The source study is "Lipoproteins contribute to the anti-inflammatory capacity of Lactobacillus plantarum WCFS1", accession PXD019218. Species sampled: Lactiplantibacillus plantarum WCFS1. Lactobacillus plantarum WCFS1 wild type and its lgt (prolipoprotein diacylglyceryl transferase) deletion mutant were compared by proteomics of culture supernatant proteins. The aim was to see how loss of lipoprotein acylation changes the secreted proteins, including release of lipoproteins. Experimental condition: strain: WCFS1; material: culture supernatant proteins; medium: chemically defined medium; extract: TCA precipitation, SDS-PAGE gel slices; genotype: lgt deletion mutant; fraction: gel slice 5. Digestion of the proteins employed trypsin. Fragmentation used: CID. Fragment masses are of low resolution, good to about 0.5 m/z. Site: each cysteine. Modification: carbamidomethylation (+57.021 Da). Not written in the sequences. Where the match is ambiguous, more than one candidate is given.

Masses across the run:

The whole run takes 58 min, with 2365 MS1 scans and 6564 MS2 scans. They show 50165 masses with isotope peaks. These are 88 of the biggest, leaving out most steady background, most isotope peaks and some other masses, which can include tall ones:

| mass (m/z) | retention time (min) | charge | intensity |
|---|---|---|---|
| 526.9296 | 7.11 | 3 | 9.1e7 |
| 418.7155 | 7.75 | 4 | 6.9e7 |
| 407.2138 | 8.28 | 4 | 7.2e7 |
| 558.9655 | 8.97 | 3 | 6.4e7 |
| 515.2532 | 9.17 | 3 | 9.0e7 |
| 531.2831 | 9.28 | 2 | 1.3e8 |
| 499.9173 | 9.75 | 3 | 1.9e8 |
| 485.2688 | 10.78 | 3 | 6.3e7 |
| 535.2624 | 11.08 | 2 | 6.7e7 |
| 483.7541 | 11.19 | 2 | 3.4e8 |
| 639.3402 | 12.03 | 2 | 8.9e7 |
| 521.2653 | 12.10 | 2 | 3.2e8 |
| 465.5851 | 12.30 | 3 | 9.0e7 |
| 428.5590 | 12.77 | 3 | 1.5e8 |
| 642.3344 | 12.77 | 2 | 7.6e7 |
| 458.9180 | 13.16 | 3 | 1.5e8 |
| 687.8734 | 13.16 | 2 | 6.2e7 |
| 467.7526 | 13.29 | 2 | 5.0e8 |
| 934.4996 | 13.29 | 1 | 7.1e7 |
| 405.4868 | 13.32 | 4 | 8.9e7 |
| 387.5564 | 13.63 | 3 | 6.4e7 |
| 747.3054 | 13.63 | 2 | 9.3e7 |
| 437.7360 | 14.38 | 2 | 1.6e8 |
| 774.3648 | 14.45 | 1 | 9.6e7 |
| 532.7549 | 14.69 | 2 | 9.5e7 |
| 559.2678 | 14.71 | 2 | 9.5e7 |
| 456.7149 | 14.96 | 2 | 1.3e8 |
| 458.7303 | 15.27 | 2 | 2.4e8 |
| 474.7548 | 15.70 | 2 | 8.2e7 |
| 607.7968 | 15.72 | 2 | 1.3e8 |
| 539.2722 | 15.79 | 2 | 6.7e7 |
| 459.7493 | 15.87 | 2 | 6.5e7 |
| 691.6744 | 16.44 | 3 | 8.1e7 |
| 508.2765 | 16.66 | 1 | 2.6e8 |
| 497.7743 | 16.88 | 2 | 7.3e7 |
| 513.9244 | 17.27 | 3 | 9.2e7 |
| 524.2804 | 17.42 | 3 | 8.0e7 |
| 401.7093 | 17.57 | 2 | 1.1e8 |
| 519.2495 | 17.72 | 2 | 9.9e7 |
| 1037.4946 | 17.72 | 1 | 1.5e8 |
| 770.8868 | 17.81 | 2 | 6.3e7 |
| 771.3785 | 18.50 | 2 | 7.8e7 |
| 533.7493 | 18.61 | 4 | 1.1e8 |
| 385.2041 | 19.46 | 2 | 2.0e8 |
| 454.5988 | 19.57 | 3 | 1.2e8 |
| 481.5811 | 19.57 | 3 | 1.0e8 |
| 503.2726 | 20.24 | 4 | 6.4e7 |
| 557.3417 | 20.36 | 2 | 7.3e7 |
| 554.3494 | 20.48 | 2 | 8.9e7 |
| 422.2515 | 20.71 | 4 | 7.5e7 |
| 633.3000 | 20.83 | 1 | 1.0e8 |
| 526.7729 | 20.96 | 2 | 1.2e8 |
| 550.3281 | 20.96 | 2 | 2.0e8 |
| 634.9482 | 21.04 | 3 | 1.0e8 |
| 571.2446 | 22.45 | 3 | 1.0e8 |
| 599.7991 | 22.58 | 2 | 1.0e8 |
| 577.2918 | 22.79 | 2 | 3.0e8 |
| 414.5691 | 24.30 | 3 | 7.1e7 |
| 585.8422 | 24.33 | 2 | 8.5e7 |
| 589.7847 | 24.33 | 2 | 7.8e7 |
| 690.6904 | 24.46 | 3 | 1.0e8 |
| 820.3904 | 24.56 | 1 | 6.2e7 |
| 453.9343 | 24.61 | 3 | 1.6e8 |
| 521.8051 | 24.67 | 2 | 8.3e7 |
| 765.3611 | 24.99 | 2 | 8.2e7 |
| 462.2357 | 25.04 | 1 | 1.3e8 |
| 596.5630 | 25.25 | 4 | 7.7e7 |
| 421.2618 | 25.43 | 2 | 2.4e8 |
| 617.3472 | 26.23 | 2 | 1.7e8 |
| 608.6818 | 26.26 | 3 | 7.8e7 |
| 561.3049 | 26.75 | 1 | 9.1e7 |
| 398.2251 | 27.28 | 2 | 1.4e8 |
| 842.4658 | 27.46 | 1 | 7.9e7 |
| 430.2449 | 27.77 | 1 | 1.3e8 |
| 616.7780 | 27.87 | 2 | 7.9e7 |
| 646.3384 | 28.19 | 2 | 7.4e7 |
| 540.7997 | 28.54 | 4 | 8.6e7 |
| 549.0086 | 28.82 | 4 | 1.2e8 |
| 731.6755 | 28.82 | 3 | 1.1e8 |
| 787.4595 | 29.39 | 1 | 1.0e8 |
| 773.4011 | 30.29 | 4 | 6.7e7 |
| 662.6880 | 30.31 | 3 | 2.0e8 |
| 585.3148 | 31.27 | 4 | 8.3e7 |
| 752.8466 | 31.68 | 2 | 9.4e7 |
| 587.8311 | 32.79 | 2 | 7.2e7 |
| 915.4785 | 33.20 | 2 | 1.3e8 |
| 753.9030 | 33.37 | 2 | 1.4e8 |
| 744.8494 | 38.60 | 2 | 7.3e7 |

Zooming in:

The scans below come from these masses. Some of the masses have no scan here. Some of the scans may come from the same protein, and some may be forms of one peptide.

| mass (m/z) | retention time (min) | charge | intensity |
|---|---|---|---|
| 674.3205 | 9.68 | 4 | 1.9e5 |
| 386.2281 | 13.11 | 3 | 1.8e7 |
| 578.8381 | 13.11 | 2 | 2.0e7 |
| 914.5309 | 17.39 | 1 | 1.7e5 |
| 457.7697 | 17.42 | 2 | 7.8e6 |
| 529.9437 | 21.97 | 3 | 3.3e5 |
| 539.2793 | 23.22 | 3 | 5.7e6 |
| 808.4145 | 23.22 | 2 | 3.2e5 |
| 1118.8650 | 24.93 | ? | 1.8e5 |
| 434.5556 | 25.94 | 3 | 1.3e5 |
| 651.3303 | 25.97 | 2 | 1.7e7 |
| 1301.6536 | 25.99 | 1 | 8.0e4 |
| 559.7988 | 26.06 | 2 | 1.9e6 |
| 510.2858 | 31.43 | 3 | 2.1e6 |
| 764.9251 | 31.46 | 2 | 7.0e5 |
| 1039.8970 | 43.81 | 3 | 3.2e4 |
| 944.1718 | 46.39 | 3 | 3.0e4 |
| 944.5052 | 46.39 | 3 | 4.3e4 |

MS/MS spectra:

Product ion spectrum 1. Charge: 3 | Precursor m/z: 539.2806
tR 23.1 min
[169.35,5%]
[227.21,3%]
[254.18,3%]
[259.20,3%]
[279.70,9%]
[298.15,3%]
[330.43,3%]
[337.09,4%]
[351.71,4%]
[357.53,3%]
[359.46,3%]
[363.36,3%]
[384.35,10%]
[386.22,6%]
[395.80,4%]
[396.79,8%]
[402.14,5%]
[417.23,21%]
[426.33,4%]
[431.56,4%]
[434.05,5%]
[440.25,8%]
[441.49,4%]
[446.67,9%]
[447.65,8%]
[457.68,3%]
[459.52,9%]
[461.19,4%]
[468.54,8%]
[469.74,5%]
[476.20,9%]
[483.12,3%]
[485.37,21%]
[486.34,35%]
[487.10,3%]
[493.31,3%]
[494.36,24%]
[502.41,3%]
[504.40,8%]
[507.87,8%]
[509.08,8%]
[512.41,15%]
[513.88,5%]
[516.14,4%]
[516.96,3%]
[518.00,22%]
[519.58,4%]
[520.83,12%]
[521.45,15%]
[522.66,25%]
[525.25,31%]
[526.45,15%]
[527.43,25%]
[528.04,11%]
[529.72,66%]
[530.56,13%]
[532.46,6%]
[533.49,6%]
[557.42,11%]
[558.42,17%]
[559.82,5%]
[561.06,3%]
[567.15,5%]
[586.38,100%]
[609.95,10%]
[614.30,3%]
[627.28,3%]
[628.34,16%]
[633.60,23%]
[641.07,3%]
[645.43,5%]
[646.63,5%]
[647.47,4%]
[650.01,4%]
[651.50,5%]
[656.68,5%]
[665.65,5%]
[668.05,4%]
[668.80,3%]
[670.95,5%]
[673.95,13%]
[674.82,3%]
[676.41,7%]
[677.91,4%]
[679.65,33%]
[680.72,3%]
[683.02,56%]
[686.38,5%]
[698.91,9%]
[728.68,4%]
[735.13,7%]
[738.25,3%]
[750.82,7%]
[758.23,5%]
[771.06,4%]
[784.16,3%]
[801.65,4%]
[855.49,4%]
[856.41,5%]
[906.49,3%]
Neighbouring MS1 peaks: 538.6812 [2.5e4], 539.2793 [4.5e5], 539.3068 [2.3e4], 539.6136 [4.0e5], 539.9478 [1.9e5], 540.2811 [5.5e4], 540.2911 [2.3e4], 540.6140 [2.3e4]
Candidates, best first: {"SGNWTVGIQDPKASR": "99%"}
Protein: FAD:protein FMN transferase (apbE1, F9UMN9)
Matched peaks:
  259.20 b(3)
  279.70 y(5) 2+
  417.23 a(4)
  461.19 y(4)
  486.34 y(9) 2+
  520.83 b(10)-H2O 2+
  529.72 b(10) 2+
  558.42 y(5)
  586.38 y(11) 2+
  628.34 b(6)-NH3
  633.60 b(12)-H2O 2+
  645.43 b(6)
  679.65 y(12) 2+

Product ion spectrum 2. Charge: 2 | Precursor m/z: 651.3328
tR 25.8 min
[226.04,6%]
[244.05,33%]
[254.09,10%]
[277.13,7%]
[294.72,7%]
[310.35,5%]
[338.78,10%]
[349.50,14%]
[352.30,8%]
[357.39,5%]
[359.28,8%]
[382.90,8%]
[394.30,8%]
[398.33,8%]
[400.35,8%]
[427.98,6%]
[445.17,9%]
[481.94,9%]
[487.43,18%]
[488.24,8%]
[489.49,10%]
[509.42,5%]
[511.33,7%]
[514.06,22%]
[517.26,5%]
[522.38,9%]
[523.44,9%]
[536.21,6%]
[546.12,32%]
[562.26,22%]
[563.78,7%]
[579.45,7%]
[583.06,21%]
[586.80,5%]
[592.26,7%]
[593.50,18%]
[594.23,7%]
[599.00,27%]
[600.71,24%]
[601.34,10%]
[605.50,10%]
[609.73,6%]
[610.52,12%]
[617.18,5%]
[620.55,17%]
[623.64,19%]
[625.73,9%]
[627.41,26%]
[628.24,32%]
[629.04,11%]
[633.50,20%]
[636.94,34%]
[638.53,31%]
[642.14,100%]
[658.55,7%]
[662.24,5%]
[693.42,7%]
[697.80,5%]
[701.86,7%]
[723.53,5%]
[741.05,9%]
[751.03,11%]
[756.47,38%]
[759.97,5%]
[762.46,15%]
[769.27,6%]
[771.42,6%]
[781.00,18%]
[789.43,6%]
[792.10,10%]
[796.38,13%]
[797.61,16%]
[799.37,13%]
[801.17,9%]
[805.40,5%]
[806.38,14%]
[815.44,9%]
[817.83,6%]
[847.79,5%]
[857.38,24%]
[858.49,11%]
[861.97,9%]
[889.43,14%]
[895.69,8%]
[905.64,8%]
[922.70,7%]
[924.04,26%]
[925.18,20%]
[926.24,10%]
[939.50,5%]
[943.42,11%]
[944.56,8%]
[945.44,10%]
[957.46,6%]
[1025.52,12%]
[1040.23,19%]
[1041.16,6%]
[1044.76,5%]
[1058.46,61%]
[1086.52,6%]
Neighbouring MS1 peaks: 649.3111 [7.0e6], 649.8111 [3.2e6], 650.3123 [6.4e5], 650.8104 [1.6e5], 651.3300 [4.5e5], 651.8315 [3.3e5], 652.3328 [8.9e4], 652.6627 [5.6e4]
Candidates, best first: {"SGNWTVGIQDPK": "99%"}
Protein: FAD:protein FMN transferase (apbE1, F9UMN9)
Matched peaks:
  226.04 y(2)-H2O
  244.05 y(2)
  359.28 y(3)
  445.17 b(4)
  487.43 y(4)
  488.24 y(4) iso1
  522.38 y(9) 2+
  546.12 b(5)
  628.24 b(6)-NH3
  642.14 parent-H2O 2+
  756.47 y(7)
  815.44 b(8)
  857.38 y(8)
  858.49 y(8) iso1
  943.42 b(9)
  944.56 b(9) iso1
  1025.52 y(9)-H2O
  1058.46 b(10)

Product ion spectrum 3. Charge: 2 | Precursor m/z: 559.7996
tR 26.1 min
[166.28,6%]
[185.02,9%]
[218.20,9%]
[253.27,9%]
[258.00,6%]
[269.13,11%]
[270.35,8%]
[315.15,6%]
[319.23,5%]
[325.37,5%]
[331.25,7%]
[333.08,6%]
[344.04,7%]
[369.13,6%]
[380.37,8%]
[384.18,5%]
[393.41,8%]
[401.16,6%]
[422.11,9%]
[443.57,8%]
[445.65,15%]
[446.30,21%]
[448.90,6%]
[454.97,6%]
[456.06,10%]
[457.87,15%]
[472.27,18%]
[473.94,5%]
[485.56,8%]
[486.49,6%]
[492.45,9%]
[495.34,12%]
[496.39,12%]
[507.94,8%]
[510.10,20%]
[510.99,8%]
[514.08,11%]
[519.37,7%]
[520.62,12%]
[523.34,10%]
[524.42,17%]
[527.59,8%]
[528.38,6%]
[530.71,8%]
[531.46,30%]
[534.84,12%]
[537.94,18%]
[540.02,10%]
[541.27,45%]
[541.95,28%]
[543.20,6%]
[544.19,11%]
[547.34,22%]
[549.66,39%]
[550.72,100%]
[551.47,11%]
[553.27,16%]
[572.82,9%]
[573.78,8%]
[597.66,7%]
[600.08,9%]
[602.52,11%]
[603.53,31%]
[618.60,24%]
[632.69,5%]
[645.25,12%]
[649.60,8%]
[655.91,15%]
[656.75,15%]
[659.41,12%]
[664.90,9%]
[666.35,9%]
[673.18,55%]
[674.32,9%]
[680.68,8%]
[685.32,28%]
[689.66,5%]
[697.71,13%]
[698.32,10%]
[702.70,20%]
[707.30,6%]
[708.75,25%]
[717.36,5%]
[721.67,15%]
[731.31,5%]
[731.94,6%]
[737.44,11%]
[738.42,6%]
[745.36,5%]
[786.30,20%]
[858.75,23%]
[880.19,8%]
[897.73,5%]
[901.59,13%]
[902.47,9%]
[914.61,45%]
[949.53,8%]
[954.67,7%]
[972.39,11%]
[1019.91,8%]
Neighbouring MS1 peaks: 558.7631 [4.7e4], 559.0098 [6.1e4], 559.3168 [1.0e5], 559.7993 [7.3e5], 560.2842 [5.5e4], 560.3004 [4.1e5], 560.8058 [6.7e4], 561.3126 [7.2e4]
Candidates, best first: {"GM(ox)QLDLGGIAK": "99%"}
Protein: FAD:protein FMN transferase (apbE1, F9UMN9)
Matched peaks:
  218.20 y(2)
  315.15 b(3)-H2O
  331.25 y(3)
  333.08 b(3)
  446.30 b(4)
  457.87 y(9) 2+
  531.46 y(10) 2+
  544.19 b(5)-NH3
  550.72 parent-H2O 2+
  673.18 y(7)
  731.31 b(7)
  901.59 b(9)
  902.47 b(9) iso1
  914.61 y(9)
  954.67 b(10)-H2O
  972.39 b(10)

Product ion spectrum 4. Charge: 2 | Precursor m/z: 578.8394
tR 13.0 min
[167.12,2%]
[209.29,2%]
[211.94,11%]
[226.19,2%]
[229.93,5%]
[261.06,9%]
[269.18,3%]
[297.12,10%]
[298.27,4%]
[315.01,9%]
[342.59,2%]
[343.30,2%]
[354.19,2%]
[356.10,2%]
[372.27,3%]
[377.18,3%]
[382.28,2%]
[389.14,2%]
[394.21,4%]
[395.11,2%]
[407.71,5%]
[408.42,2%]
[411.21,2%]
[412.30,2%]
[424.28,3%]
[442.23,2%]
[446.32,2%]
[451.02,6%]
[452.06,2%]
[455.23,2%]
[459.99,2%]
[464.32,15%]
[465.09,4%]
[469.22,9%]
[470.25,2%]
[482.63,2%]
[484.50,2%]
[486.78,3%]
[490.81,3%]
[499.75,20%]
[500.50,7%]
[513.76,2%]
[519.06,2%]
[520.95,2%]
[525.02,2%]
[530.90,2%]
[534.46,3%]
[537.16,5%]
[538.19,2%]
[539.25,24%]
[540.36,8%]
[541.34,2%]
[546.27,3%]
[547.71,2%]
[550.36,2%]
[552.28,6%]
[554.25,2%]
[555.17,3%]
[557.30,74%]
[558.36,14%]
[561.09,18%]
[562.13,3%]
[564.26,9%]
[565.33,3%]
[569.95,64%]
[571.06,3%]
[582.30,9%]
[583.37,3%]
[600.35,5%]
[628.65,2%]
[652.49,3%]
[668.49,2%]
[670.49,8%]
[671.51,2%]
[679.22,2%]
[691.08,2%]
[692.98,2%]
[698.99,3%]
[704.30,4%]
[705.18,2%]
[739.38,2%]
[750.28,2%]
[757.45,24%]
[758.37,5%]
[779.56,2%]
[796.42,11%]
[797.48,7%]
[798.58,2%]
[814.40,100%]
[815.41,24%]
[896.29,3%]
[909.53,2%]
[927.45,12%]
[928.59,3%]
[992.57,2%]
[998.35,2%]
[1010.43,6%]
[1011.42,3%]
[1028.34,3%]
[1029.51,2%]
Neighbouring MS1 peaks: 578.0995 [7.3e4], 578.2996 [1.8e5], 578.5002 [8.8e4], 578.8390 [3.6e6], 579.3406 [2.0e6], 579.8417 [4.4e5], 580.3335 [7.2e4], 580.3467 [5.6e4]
Candidates, best first: {"GTAIGSLPAKNK": "99%"}
Protein: FAD:protein FMN transferase (apbE1, F9UMN9)
Matched peaks:
  211.94 b(3)-H2O
  261.06 y(2)
  407.71 y(8) 2+
  442.23 y(4)-H2O
  464.32 y(9) 2+
  469.22 b(6)-H2O
  470.25 b(6)-H2O iso1
  499.75 y(10) 2+
  539.25 y(5)-H2O
  540.36 y(5)-H2O iso1
  557.30 y(5)
  558.36 y(5) iso1
  569.95 parent-H2O 2+
  582.30 b(7)-H2O
  583.37 b(7)-H2O iso1
  600.35 b(7)
  670.49 y(6)
  671.51 y(6) iso1
  750.28 b(9)-H2O
  757.45 y(7)
  758.37 y(7) iso1
  796.42 y(8)-H2O
  797.48 y(8)-H2O iso1
  814.40 y(8)
  815.41 y(8) iso1
  927.45 y(9)
  928.59 y(9) iso1
  992.57 b(11)-H2O
  1010.43 b(11)
  1011.42 b(11) iso1

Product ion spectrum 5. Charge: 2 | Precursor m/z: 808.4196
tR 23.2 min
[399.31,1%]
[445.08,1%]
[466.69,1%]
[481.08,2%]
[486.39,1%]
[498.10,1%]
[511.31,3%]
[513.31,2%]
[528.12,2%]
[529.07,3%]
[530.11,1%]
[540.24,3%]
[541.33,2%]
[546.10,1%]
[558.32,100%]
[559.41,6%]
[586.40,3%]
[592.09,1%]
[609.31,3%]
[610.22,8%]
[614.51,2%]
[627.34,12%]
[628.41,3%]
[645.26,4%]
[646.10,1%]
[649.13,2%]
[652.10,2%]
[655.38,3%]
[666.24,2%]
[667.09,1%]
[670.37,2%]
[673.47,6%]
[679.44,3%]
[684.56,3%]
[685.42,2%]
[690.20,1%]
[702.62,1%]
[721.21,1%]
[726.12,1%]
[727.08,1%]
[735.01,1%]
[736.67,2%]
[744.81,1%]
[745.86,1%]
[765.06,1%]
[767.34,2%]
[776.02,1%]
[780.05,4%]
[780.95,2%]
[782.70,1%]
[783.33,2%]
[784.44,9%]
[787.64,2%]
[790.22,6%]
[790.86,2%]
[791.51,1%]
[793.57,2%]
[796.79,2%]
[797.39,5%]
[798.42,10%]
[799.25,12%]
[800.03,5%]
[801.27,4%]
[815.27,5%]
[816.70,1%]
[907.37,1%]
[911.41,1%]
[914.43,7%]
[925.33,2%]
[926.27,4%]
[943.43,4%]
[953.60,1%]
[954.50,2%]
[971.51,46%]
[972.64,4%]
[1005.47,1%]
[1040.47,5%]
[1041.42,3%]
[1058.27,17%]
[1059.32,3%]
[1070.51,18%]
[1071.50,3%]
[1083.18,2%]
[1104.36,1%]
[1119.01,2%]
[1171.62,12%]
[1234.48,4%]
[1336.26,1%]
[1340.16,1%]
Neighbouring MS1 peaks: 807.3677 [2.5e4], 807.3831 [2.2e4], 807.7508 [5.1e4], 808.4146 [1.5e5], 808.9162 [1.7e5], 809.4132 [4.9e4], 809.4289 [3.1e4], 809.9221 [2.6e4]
Same neutral mass as scan 1, at another charge and at about the same time. Shared peaks include scan 1's b(6), y(5), y(11) 2+ and y(12) 2+.
Candidates, best first: {"SGNWTVGIQDPKASR": "99%"}
Protein: FAD:protein FMN transferase (apbE1, F9UMN9)
Matched peaks:
  528.12 b(5)-H2O
  540.24 y(5)-H2O
  558.32 y(5)
  559.41 y(5) iso1
  586.40 y(11) 2+
  627.34 b(6)-H2O
  628.41 b(6)-H2O iso1
  645.26 b(6)
  646.10 b(6) iso1
  655.38 y(6)-H2O
  673.47 y(6)
  679.44 y(12) 2+
  783.33 y(7)-H2O
  784.44 y(7)-NH3
  797.39 b(8)-H2O
  798.42 b(8)-NH3
  799.25 parent-H2O 2+
  815.27 b(8)
  914.43 y(8)
  943.43 b(9)
  971.51 y(9)
  972.64 y(9) iso1
  1040.47 b(10)-H2O
  1058.27 b(10)
  1059.32 b(10) iso1
  1070.51 y(10)
  1071.50 y(10) iso1
  1171.62 y(11)

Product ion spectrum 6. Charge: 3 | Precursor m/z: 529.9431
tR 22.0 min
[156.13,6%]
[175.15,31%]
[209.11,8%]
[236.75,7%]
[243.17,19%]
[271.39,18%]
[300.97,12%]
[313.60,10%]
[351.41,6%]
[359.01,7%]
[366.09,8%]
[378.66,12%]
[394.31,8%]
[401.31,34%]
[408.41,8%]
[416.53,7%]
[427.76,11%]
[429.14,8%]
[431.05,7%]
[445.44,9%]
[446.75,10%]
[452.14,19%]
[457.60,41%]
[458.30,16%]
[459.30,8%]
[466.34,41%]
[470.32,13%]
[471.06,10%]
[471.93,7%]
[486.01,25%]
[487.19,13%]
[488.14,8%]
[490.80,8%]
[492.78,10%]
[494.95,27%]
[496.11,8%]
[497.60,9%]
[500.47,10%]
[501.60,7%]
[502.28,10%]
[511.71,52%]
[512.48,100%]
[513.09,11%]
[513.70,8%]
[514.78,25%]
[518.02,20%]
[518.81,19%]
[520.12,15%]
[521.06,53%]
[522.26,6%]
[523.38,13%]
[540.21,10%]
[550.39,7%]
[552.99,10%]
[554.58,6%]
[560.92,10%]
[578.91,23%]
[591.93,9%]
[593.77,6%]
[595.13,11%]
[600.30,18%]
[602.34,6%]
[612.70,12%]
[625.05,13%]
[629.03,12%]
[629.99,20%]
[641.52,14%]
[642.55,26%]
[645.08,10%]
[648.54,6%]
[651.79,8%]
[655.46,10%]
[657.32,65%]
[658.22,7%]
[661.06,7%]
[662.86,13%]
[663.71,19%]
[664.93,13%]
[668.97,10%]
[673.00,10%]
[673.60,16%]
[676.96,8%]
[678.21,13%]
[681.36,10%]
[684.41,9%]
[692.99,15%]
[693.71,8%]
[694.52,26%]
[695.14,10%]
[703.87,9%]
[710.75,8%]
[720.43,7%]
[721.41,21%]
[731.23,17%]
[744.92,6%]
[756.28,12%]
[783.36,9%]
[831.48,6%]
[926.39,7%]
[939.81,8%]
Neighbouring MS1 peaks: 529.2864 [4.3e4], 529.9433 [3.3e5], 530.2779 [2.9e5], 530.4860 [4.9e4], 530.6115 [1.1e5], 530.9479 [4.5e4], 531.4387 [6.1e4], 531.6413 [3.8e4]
Compared with scan 2, the neutral mass is about 286.16 Da heavier. Shared peaks include that scan's y(3) and y(7). Moved by the same mass: scan 2's b(4) to 731.23 (b(7) here).
Candidates, best first: {"GTKSGNWTVGIQDPK": "99%"}
Protein: FAD:protein FMN transferase (apbE1, F9UMN9)
Matched peaks:
  359.01 y(3)
  366.09 b(7) 2+
  378.66 y(7) 2+
  429.14 y(8) 2+
  431.05 b(5)
  466.34 b(9) 2+
  494.95 b(10) 2+
  600.30 y(5)
  657.32 y(6)
  658.22 y(6) iso1
  673.00 b(13) 2+
  721.41 b(14) 2+
  731.23 b(7)
  756.28 y(7)

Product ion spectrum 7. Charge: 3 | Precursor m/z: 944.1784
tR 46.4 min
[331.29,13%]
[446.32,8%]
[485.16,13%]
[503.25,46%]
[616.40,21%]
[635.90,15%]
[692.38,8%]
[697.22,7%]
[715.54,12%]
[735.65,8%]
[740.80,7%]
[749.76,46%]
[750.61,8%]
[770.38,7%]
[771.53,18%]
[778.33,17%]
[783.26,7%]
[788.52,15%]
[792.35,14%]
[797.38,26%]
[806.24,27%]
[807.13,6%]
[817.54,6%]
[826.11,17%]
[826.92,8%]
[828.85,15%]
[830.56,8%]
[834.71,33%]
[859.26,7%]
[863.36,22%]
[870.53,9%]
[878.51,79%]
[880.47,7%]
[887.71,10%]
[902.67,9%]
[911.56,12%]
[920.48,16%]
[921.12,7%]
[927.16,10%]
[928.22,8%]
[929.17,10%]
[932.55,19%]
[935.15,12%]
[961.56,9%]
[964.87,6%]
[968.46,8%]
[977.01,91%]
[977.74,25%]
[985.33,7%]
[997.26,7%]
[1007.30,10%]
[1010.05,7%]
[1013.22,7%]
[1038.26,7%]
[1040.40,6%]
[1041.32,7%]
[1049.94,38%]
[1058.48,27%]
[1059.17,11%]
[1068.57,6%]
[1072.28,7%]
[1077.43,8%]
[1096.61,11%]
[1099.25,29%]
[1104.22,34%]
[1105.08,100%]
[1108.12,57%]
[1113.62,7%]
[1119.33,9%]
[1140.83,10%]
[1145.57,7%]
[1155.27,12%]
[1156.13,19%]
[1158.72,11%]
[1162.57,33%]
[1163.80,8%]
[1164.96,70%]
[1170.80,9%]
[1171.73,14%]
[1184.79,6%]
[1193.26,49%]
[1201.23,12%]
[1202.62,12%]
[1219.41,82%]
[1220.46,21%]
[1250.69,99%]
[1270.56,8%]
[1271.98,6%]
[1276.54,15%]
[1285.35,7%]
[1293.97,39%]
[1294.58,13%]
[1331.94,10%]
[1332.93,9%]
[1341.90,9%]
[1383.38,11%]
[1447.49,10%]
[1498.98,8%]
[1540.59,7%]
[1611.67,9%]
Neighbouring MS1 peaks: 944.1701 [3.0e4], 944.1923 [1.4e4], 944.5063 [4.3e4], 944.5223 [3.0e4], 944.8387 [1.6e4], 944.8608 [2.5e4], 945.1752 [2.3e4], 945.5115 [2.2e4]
Candidates, best first: {"TYLLNHGVSTAIIDLGGNIYVLGDSPK": "99%"}
Protein: FAD:protein FMN transferase (apbE1, F9UMN9)
Matched peaks:
  331.29 y(3)
  446.32 y(4)
  503.25 y(5)
  616.40 y(6)
  635.90 b(12) 2+
  692.38 b(13) 2+
  715.54 y(7) or y(14)-H2O 2+
  749.76 b(14) 2+
  826.11 b(16)-H2O 2+
  834.71 b(16) 2+
  870.53 a(8)
  878.51 y(8)
  880.47 b(8)-H2O
  911.56 b(18)-H2O 2+
  920.48 b(18) 2+
  977.01 b(19) 2+
  1058.48 b(20) 2+ or a(10)
  1068.57 b(10)-H2O
  1099.25 b(21)-H2O 2+
  1108.12 b(21) 2+
  1113.62 y(22) 2+
  1145.57 y(11)-NH3
  1162.57 y(11)
  1164.96 b(22) 2+
  1170.80 y(23) 2+
  1193.26 b(23) 2+
  1202.62 y(12)-NH3
  1250.69 b(24) 2+
  1270.56 b(12)
  1285.35 b(25)-H2O 2+
  1293.97 b(25) 2+

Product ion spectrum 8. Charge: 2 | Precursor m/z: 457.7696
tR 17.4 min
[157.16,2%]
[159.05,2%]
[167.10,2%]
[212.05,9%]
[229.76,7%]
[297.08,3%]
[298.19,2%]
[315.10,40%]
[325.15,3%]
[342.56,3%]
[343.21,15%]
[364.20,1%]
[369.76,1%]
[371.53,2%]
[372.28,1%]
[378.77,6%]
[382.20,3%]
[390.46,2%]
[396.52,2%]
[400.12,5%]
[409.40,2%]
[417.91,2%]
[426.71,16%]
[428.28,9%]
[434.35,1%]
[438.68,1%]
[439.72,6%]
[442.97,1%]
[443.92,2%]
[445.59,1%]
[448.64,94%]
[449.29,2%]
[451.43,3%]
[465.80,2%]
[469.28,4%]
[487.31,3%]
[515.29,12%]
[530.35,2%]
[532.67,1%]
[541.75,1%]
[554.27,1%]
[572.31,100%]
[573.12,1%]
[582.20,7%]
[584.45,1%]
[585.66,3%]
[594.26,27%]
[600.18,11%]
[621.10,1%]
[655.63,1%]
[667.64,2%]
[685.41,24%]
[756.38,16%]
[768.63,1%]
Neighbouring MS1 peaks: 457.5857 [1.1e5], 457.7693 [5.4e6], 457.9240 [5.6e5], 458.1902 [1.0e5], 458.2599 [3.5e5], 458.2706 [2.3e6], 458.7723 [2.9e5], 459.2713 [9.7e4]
Relative to scan 4, the neutral mass is about 242.14 Da lighter. Recurring here: scan 4's b(7). Shifted by that mass: that scan's y(5) to 315.10 (y(3) here), y(6) to 428.28 (y(4) here), y(7) to 515.29 (y(5) here), y(8) to 572.31 (y(6) here), y(9) to 685.41 (y(7) here).
Candidates, best first: {"GTAIGSLPAK": "99%"}
Protein: FAD:protein FMN transferase (apbE1, F9UMN9)
Matched peaks:
  159.05 b(2)
  212.05 b(3)-H2O
  297.08 y(3)-H2O
  315.10 y(3)
  325.15 b(4)-H2O
  343.21 b(4)
  378.77 y(8) 2+
  382.20 b(5)-H2O
  400.12 b(5)
  428.28 y(4)
  448.64 parent-H2O 2+
  469.28 b(6)-H2O
  487.31 b(6)
  515.29 y(5)
  572.31 y(6)
  573.12 y(6) iso1
  582.20 b(7)-H2O
  600.18 b(7)
  685.41 y(7)
  756.38 y(8)

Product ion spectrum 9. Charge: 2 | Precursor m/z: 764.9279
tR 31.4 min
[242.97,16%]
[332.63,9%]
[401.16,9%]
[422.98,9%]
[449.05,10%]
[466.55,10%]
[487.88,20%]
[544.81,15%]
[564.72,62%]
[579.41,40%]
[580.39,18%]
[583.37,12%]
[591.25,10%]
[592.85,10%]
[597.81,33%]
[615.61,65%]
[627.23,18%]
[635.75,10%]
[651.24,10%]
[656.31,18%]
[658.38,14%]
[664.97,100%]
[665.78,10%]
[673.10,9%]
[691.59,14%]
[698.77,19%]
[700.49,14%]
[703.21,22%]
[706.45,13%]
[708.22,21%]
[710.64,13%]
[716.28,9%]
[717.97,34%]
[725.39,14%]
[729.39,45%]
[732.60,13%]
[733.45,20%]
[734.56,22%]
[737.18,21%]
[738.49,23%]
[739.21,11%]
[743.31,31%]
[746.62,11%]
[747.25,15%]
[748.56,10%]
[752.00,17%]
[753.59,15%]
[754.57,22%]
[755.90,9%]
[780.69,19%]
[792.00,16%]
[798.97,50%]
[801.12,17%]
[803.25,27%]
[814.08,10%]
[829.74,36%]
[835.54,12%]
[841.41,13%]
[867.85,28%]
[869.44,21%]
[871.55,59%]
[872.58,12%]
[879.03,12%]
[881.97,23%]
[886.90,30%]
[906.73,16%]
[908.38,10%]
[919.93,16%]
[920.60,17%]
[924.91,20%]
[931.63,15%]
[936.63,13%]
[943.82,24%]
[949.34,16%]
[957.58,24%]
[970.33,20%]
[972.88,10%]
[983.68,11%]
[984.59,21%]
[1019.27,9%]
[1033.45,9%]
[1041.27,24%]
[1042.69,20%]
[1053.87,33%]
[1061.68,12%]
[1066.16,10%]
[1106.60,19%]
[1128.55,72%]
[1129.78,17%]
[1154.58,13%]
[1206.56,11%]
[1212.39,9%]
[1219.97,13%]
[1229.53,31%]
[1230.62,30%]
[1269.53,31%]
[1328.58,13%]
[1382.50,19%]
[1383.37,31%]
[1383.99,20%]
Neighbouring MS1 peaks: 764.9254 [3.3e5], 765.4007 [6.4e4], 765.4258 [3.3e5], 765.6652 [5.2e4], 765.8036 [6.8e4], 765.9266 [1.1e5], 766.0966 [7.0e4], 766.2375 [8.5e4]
Candidates, best first: {"SIVTSGIYERYLK": "99%"}
Protein: FAD:protein FMN transferase (apbE1, F9UMN9)
Matched peaks:
  401.16 b(4)
  564.72 y(9) 2+
  579.41 y(4)
  580.39 y(4) iso1
  615.61 y(10) 2+
  658.38 b(7)
  664.97 y(11) 2+
  708.22 y(5)
  755.90 parent-H2O 2+
  871.55 y(6)
  872.58 y(6) iso1
  984.59 y(7)
  1106.60 b(10)
  1128.55 y(9)
  1229.53 y(10)
  1269.53 b(11)
  1328.58 y(11)
  1382.50 b(12)

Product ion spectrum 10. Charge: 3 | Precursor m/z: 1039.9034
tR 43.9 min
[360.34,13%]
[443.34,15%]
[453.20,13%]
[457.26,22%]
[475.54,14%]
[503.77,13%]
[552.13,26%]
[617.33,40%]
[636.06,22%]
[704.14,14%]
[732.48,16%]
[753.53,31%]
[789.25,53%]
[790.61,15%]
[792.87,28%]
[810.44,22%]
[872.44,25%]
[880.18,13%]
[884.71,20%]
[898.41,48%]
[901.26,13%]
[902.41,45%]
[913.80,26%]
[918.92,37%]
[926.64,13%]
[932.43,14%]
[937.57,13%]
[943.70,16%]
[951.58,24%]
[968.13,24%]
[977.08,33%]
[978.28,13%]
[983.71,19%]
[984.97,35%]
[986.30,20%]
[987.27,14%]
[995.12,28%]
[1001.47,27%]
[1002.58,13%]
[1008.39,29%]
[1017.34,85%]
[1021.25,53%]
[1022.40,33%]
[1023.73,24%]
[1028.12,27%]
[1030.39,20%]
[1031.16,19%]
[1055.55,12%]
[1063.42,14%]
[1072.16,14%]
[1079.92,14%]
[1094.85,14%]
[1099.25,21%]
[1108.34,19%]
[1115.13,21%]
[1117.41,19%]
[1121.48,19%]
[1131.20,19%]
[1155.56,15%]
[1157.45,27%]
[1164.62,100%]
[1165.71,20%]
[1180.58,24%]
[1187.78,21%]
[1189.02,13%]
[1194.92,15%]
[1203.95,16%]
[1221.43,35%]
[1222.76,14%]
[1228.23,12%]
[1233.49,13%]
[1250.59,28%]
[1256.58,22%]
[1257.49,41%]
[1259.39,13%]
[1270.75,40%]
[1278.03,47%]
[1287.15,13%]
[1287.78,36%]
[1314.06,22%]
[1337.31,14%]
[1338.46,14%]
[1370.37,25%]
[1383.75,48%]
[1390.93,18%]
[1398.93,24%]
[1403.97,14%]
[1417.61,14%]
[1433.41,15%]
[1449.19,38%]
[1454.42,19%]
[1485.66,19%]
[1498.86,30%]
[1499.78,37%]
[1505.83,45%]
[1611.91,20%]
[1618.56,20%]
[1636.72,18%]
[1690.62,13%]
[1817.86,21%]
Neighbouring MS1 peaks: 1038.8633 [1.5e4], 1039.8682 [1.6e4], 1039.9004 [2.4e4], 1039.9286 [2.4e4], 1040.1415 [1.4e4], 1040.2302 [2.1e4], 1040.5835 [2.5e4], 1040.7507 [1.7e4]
Candidates, best first: {"TYLLNHGVSTAIIDLGGNIYVLGDSPKGTK with an M+1 precursor": "99%"}
Protein: FAD:protein FMN transferase (apbE1, F9UMN9)
Matched peaks:
  617.33 y(6)
  636.06 b(12) 2+
  732.48 y(7)
  753.53 y(15) 2+
  789.25 y(8)
  810.44 y(16) 2+
  898.41 b(8)
  902.41 y(9)
  968.13 b(19)-H2O 2+
  977.08 b(19) 2+
  1001.47 y(10)
  1002.58 y(10) iso1
  1099.25 b(21)-H2O 2+
  1108.34 b(21) 2+
  1157.45 b(11)
  1164.62 y(11)
  1165.71 y(11) iso1
  1250.59 b(24) 2+
  1256.58 y(25) 2+
  1270.75 b(12)
  1314.06 y(26) 2+
  1370.37 y(27) 2+
  1383.75 b(13)
  1485.66 b(29) 2+
  1498.86 b(14)
  1505.83 y(15)
  1611.91 b(15)

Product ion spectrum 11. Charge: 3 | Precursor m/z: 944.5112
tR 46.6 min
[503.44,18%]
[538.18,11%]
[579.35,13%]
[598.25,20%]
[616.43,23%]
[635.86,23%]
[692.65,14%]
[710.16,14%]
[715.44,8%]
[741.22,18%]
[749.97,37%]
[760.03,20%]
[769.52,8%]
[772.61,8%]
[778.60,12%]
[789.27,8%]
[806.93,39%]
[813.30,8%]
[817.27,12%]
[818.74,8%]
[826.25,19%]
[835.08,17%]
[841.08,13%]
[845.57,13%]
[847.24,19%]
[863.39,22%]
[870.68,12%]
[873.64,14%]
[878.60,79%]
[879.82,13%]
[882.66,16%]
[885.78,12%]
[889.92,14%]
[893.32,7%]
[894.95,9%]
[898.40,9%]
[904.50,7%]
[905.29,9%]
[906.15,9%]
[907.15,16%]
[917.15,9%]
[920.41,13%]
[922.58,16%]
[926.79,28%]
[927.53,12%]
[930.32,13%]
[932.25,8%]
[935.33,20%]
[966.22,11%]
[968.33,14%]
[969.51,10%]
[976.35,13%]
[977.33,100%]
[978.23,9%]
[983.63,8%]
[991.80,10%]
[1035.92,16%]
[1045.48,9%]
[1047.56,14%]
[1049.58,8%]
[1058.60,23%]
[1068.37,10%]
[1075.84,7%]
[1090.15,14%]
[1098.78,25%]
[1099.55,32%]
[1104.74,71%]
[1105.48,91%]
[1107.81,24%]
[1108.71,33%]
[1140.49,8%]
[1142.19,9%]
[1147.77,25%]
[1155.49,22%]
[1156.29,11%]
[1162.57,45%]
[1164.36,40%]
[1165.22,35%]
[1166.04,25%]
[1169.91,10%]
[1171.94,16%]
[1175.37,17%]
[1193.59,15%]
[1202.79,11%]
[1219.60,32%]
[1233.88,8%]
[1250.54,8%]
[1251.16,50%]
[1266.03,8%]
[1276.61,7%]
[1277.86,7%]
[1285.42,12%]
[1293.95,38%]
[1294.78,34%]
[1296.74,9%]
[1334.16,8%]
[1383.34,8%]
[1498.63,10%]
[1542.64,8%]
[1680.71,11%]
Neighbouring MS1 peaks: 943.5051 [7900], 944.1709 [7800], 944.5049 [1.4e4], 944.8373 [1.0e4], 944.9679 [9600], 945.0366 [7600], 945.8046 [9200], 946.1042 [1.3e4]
Candidates, best first: {"TYLLNHGVSTAIIDLGGNIYVLGDSPK with an M+1 precursor": "99%"}
Protein: FAD:protein FMN transferase (apbE1, F9UMN9)
Matched peaks:
  579.35 b(11) 2+
  598.25 y(6)-H2O
  616.43 y(6)
  635.86 b(12) 2+
  692.65 b(13) 2+
  715.44 y(7)
  749.97 b(14) 2+
  806.93 b(15) 2+
  835.08 b(16) 2+
  863.39 b(17) 2+
  878.60 y(8)
  898.40 b(8)
  920.41 b(18) 2+
  977.33 b(19) 2+
  1058.60 b(20) 2+ or a(10)
  1104.74 y(22)-H2O 2+
  1105.48 y(10)
  1140.49 b(11)-NH3
  1162.57 y(11)
  1164.36 b(22) 2+
  1219.60 y(12)
  1250.54 b(24) 2+
  1293.95 b(25) 2+
  1498.63 b(14)

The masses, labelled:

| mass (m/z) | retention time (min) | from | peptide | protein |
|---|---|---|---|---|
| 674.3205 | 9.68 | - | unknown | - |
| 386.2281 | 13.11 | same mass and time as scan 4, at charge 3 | GTAIGSLPAKNK | apbE1 |
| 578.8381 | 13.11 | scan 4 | GTAIGSLPAKNK | apbE1 |
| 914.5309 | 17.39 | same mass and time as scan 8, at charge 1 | GTAIGSLPAK | apbE1 |
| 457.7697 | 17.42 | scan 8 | GTAIGSLPAK | apbE1 |
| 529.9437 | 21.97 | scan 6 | GTKSGNWTVGIQDPK | apbE1 |
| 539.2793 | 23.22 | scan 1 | SGNWTVGIQDPKASR | apbE1 |
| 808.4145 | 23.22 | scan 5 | SGNWTVGIQDPKASR | apbE1 |
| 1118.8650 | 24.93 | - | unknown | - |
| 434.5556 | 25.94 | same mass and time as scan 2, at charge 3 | SGNWTVGIQDPK | apbE1 |
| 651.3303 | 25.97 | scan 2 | SGNWTVGIQDPK | apbE1 |
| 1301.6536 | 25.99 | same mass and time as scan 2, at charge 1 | SGNWTVGIQDPK | apbE1 |
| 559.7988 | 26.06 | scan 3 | GM(ox)QLDLGGIAK | apbE1 |
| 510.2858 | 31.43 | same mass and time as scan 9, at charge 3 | SIVTSGIYERYLK | apbE1 |
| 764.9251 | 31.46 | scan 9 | SIVTSGIYERYLK | apbE1 |
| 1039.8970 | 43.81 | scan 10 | TYLLNHGVSTAIIDLGGNIYVLGDSPKGTK with an M+1 precursor | apbE1 |
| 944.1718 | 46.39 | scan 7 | TYLLNHGVSTAIIDLGGNIYVLGDSPK | apbE1 |
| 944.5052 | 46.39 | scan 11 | TYLLNHGVSTAIIDLGGNIYVLGDSPK with an M+1 precursor | apbE1 |

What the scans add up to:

- Scans 1, 2, 3, 4, 5, 6, 7, 8, 9, 10 and 11: 9 peptides of FAD:protein FMN transferase (apbE1, F9UMN9). These scans cover residues 209-219 and 228-297 of its 397 residues.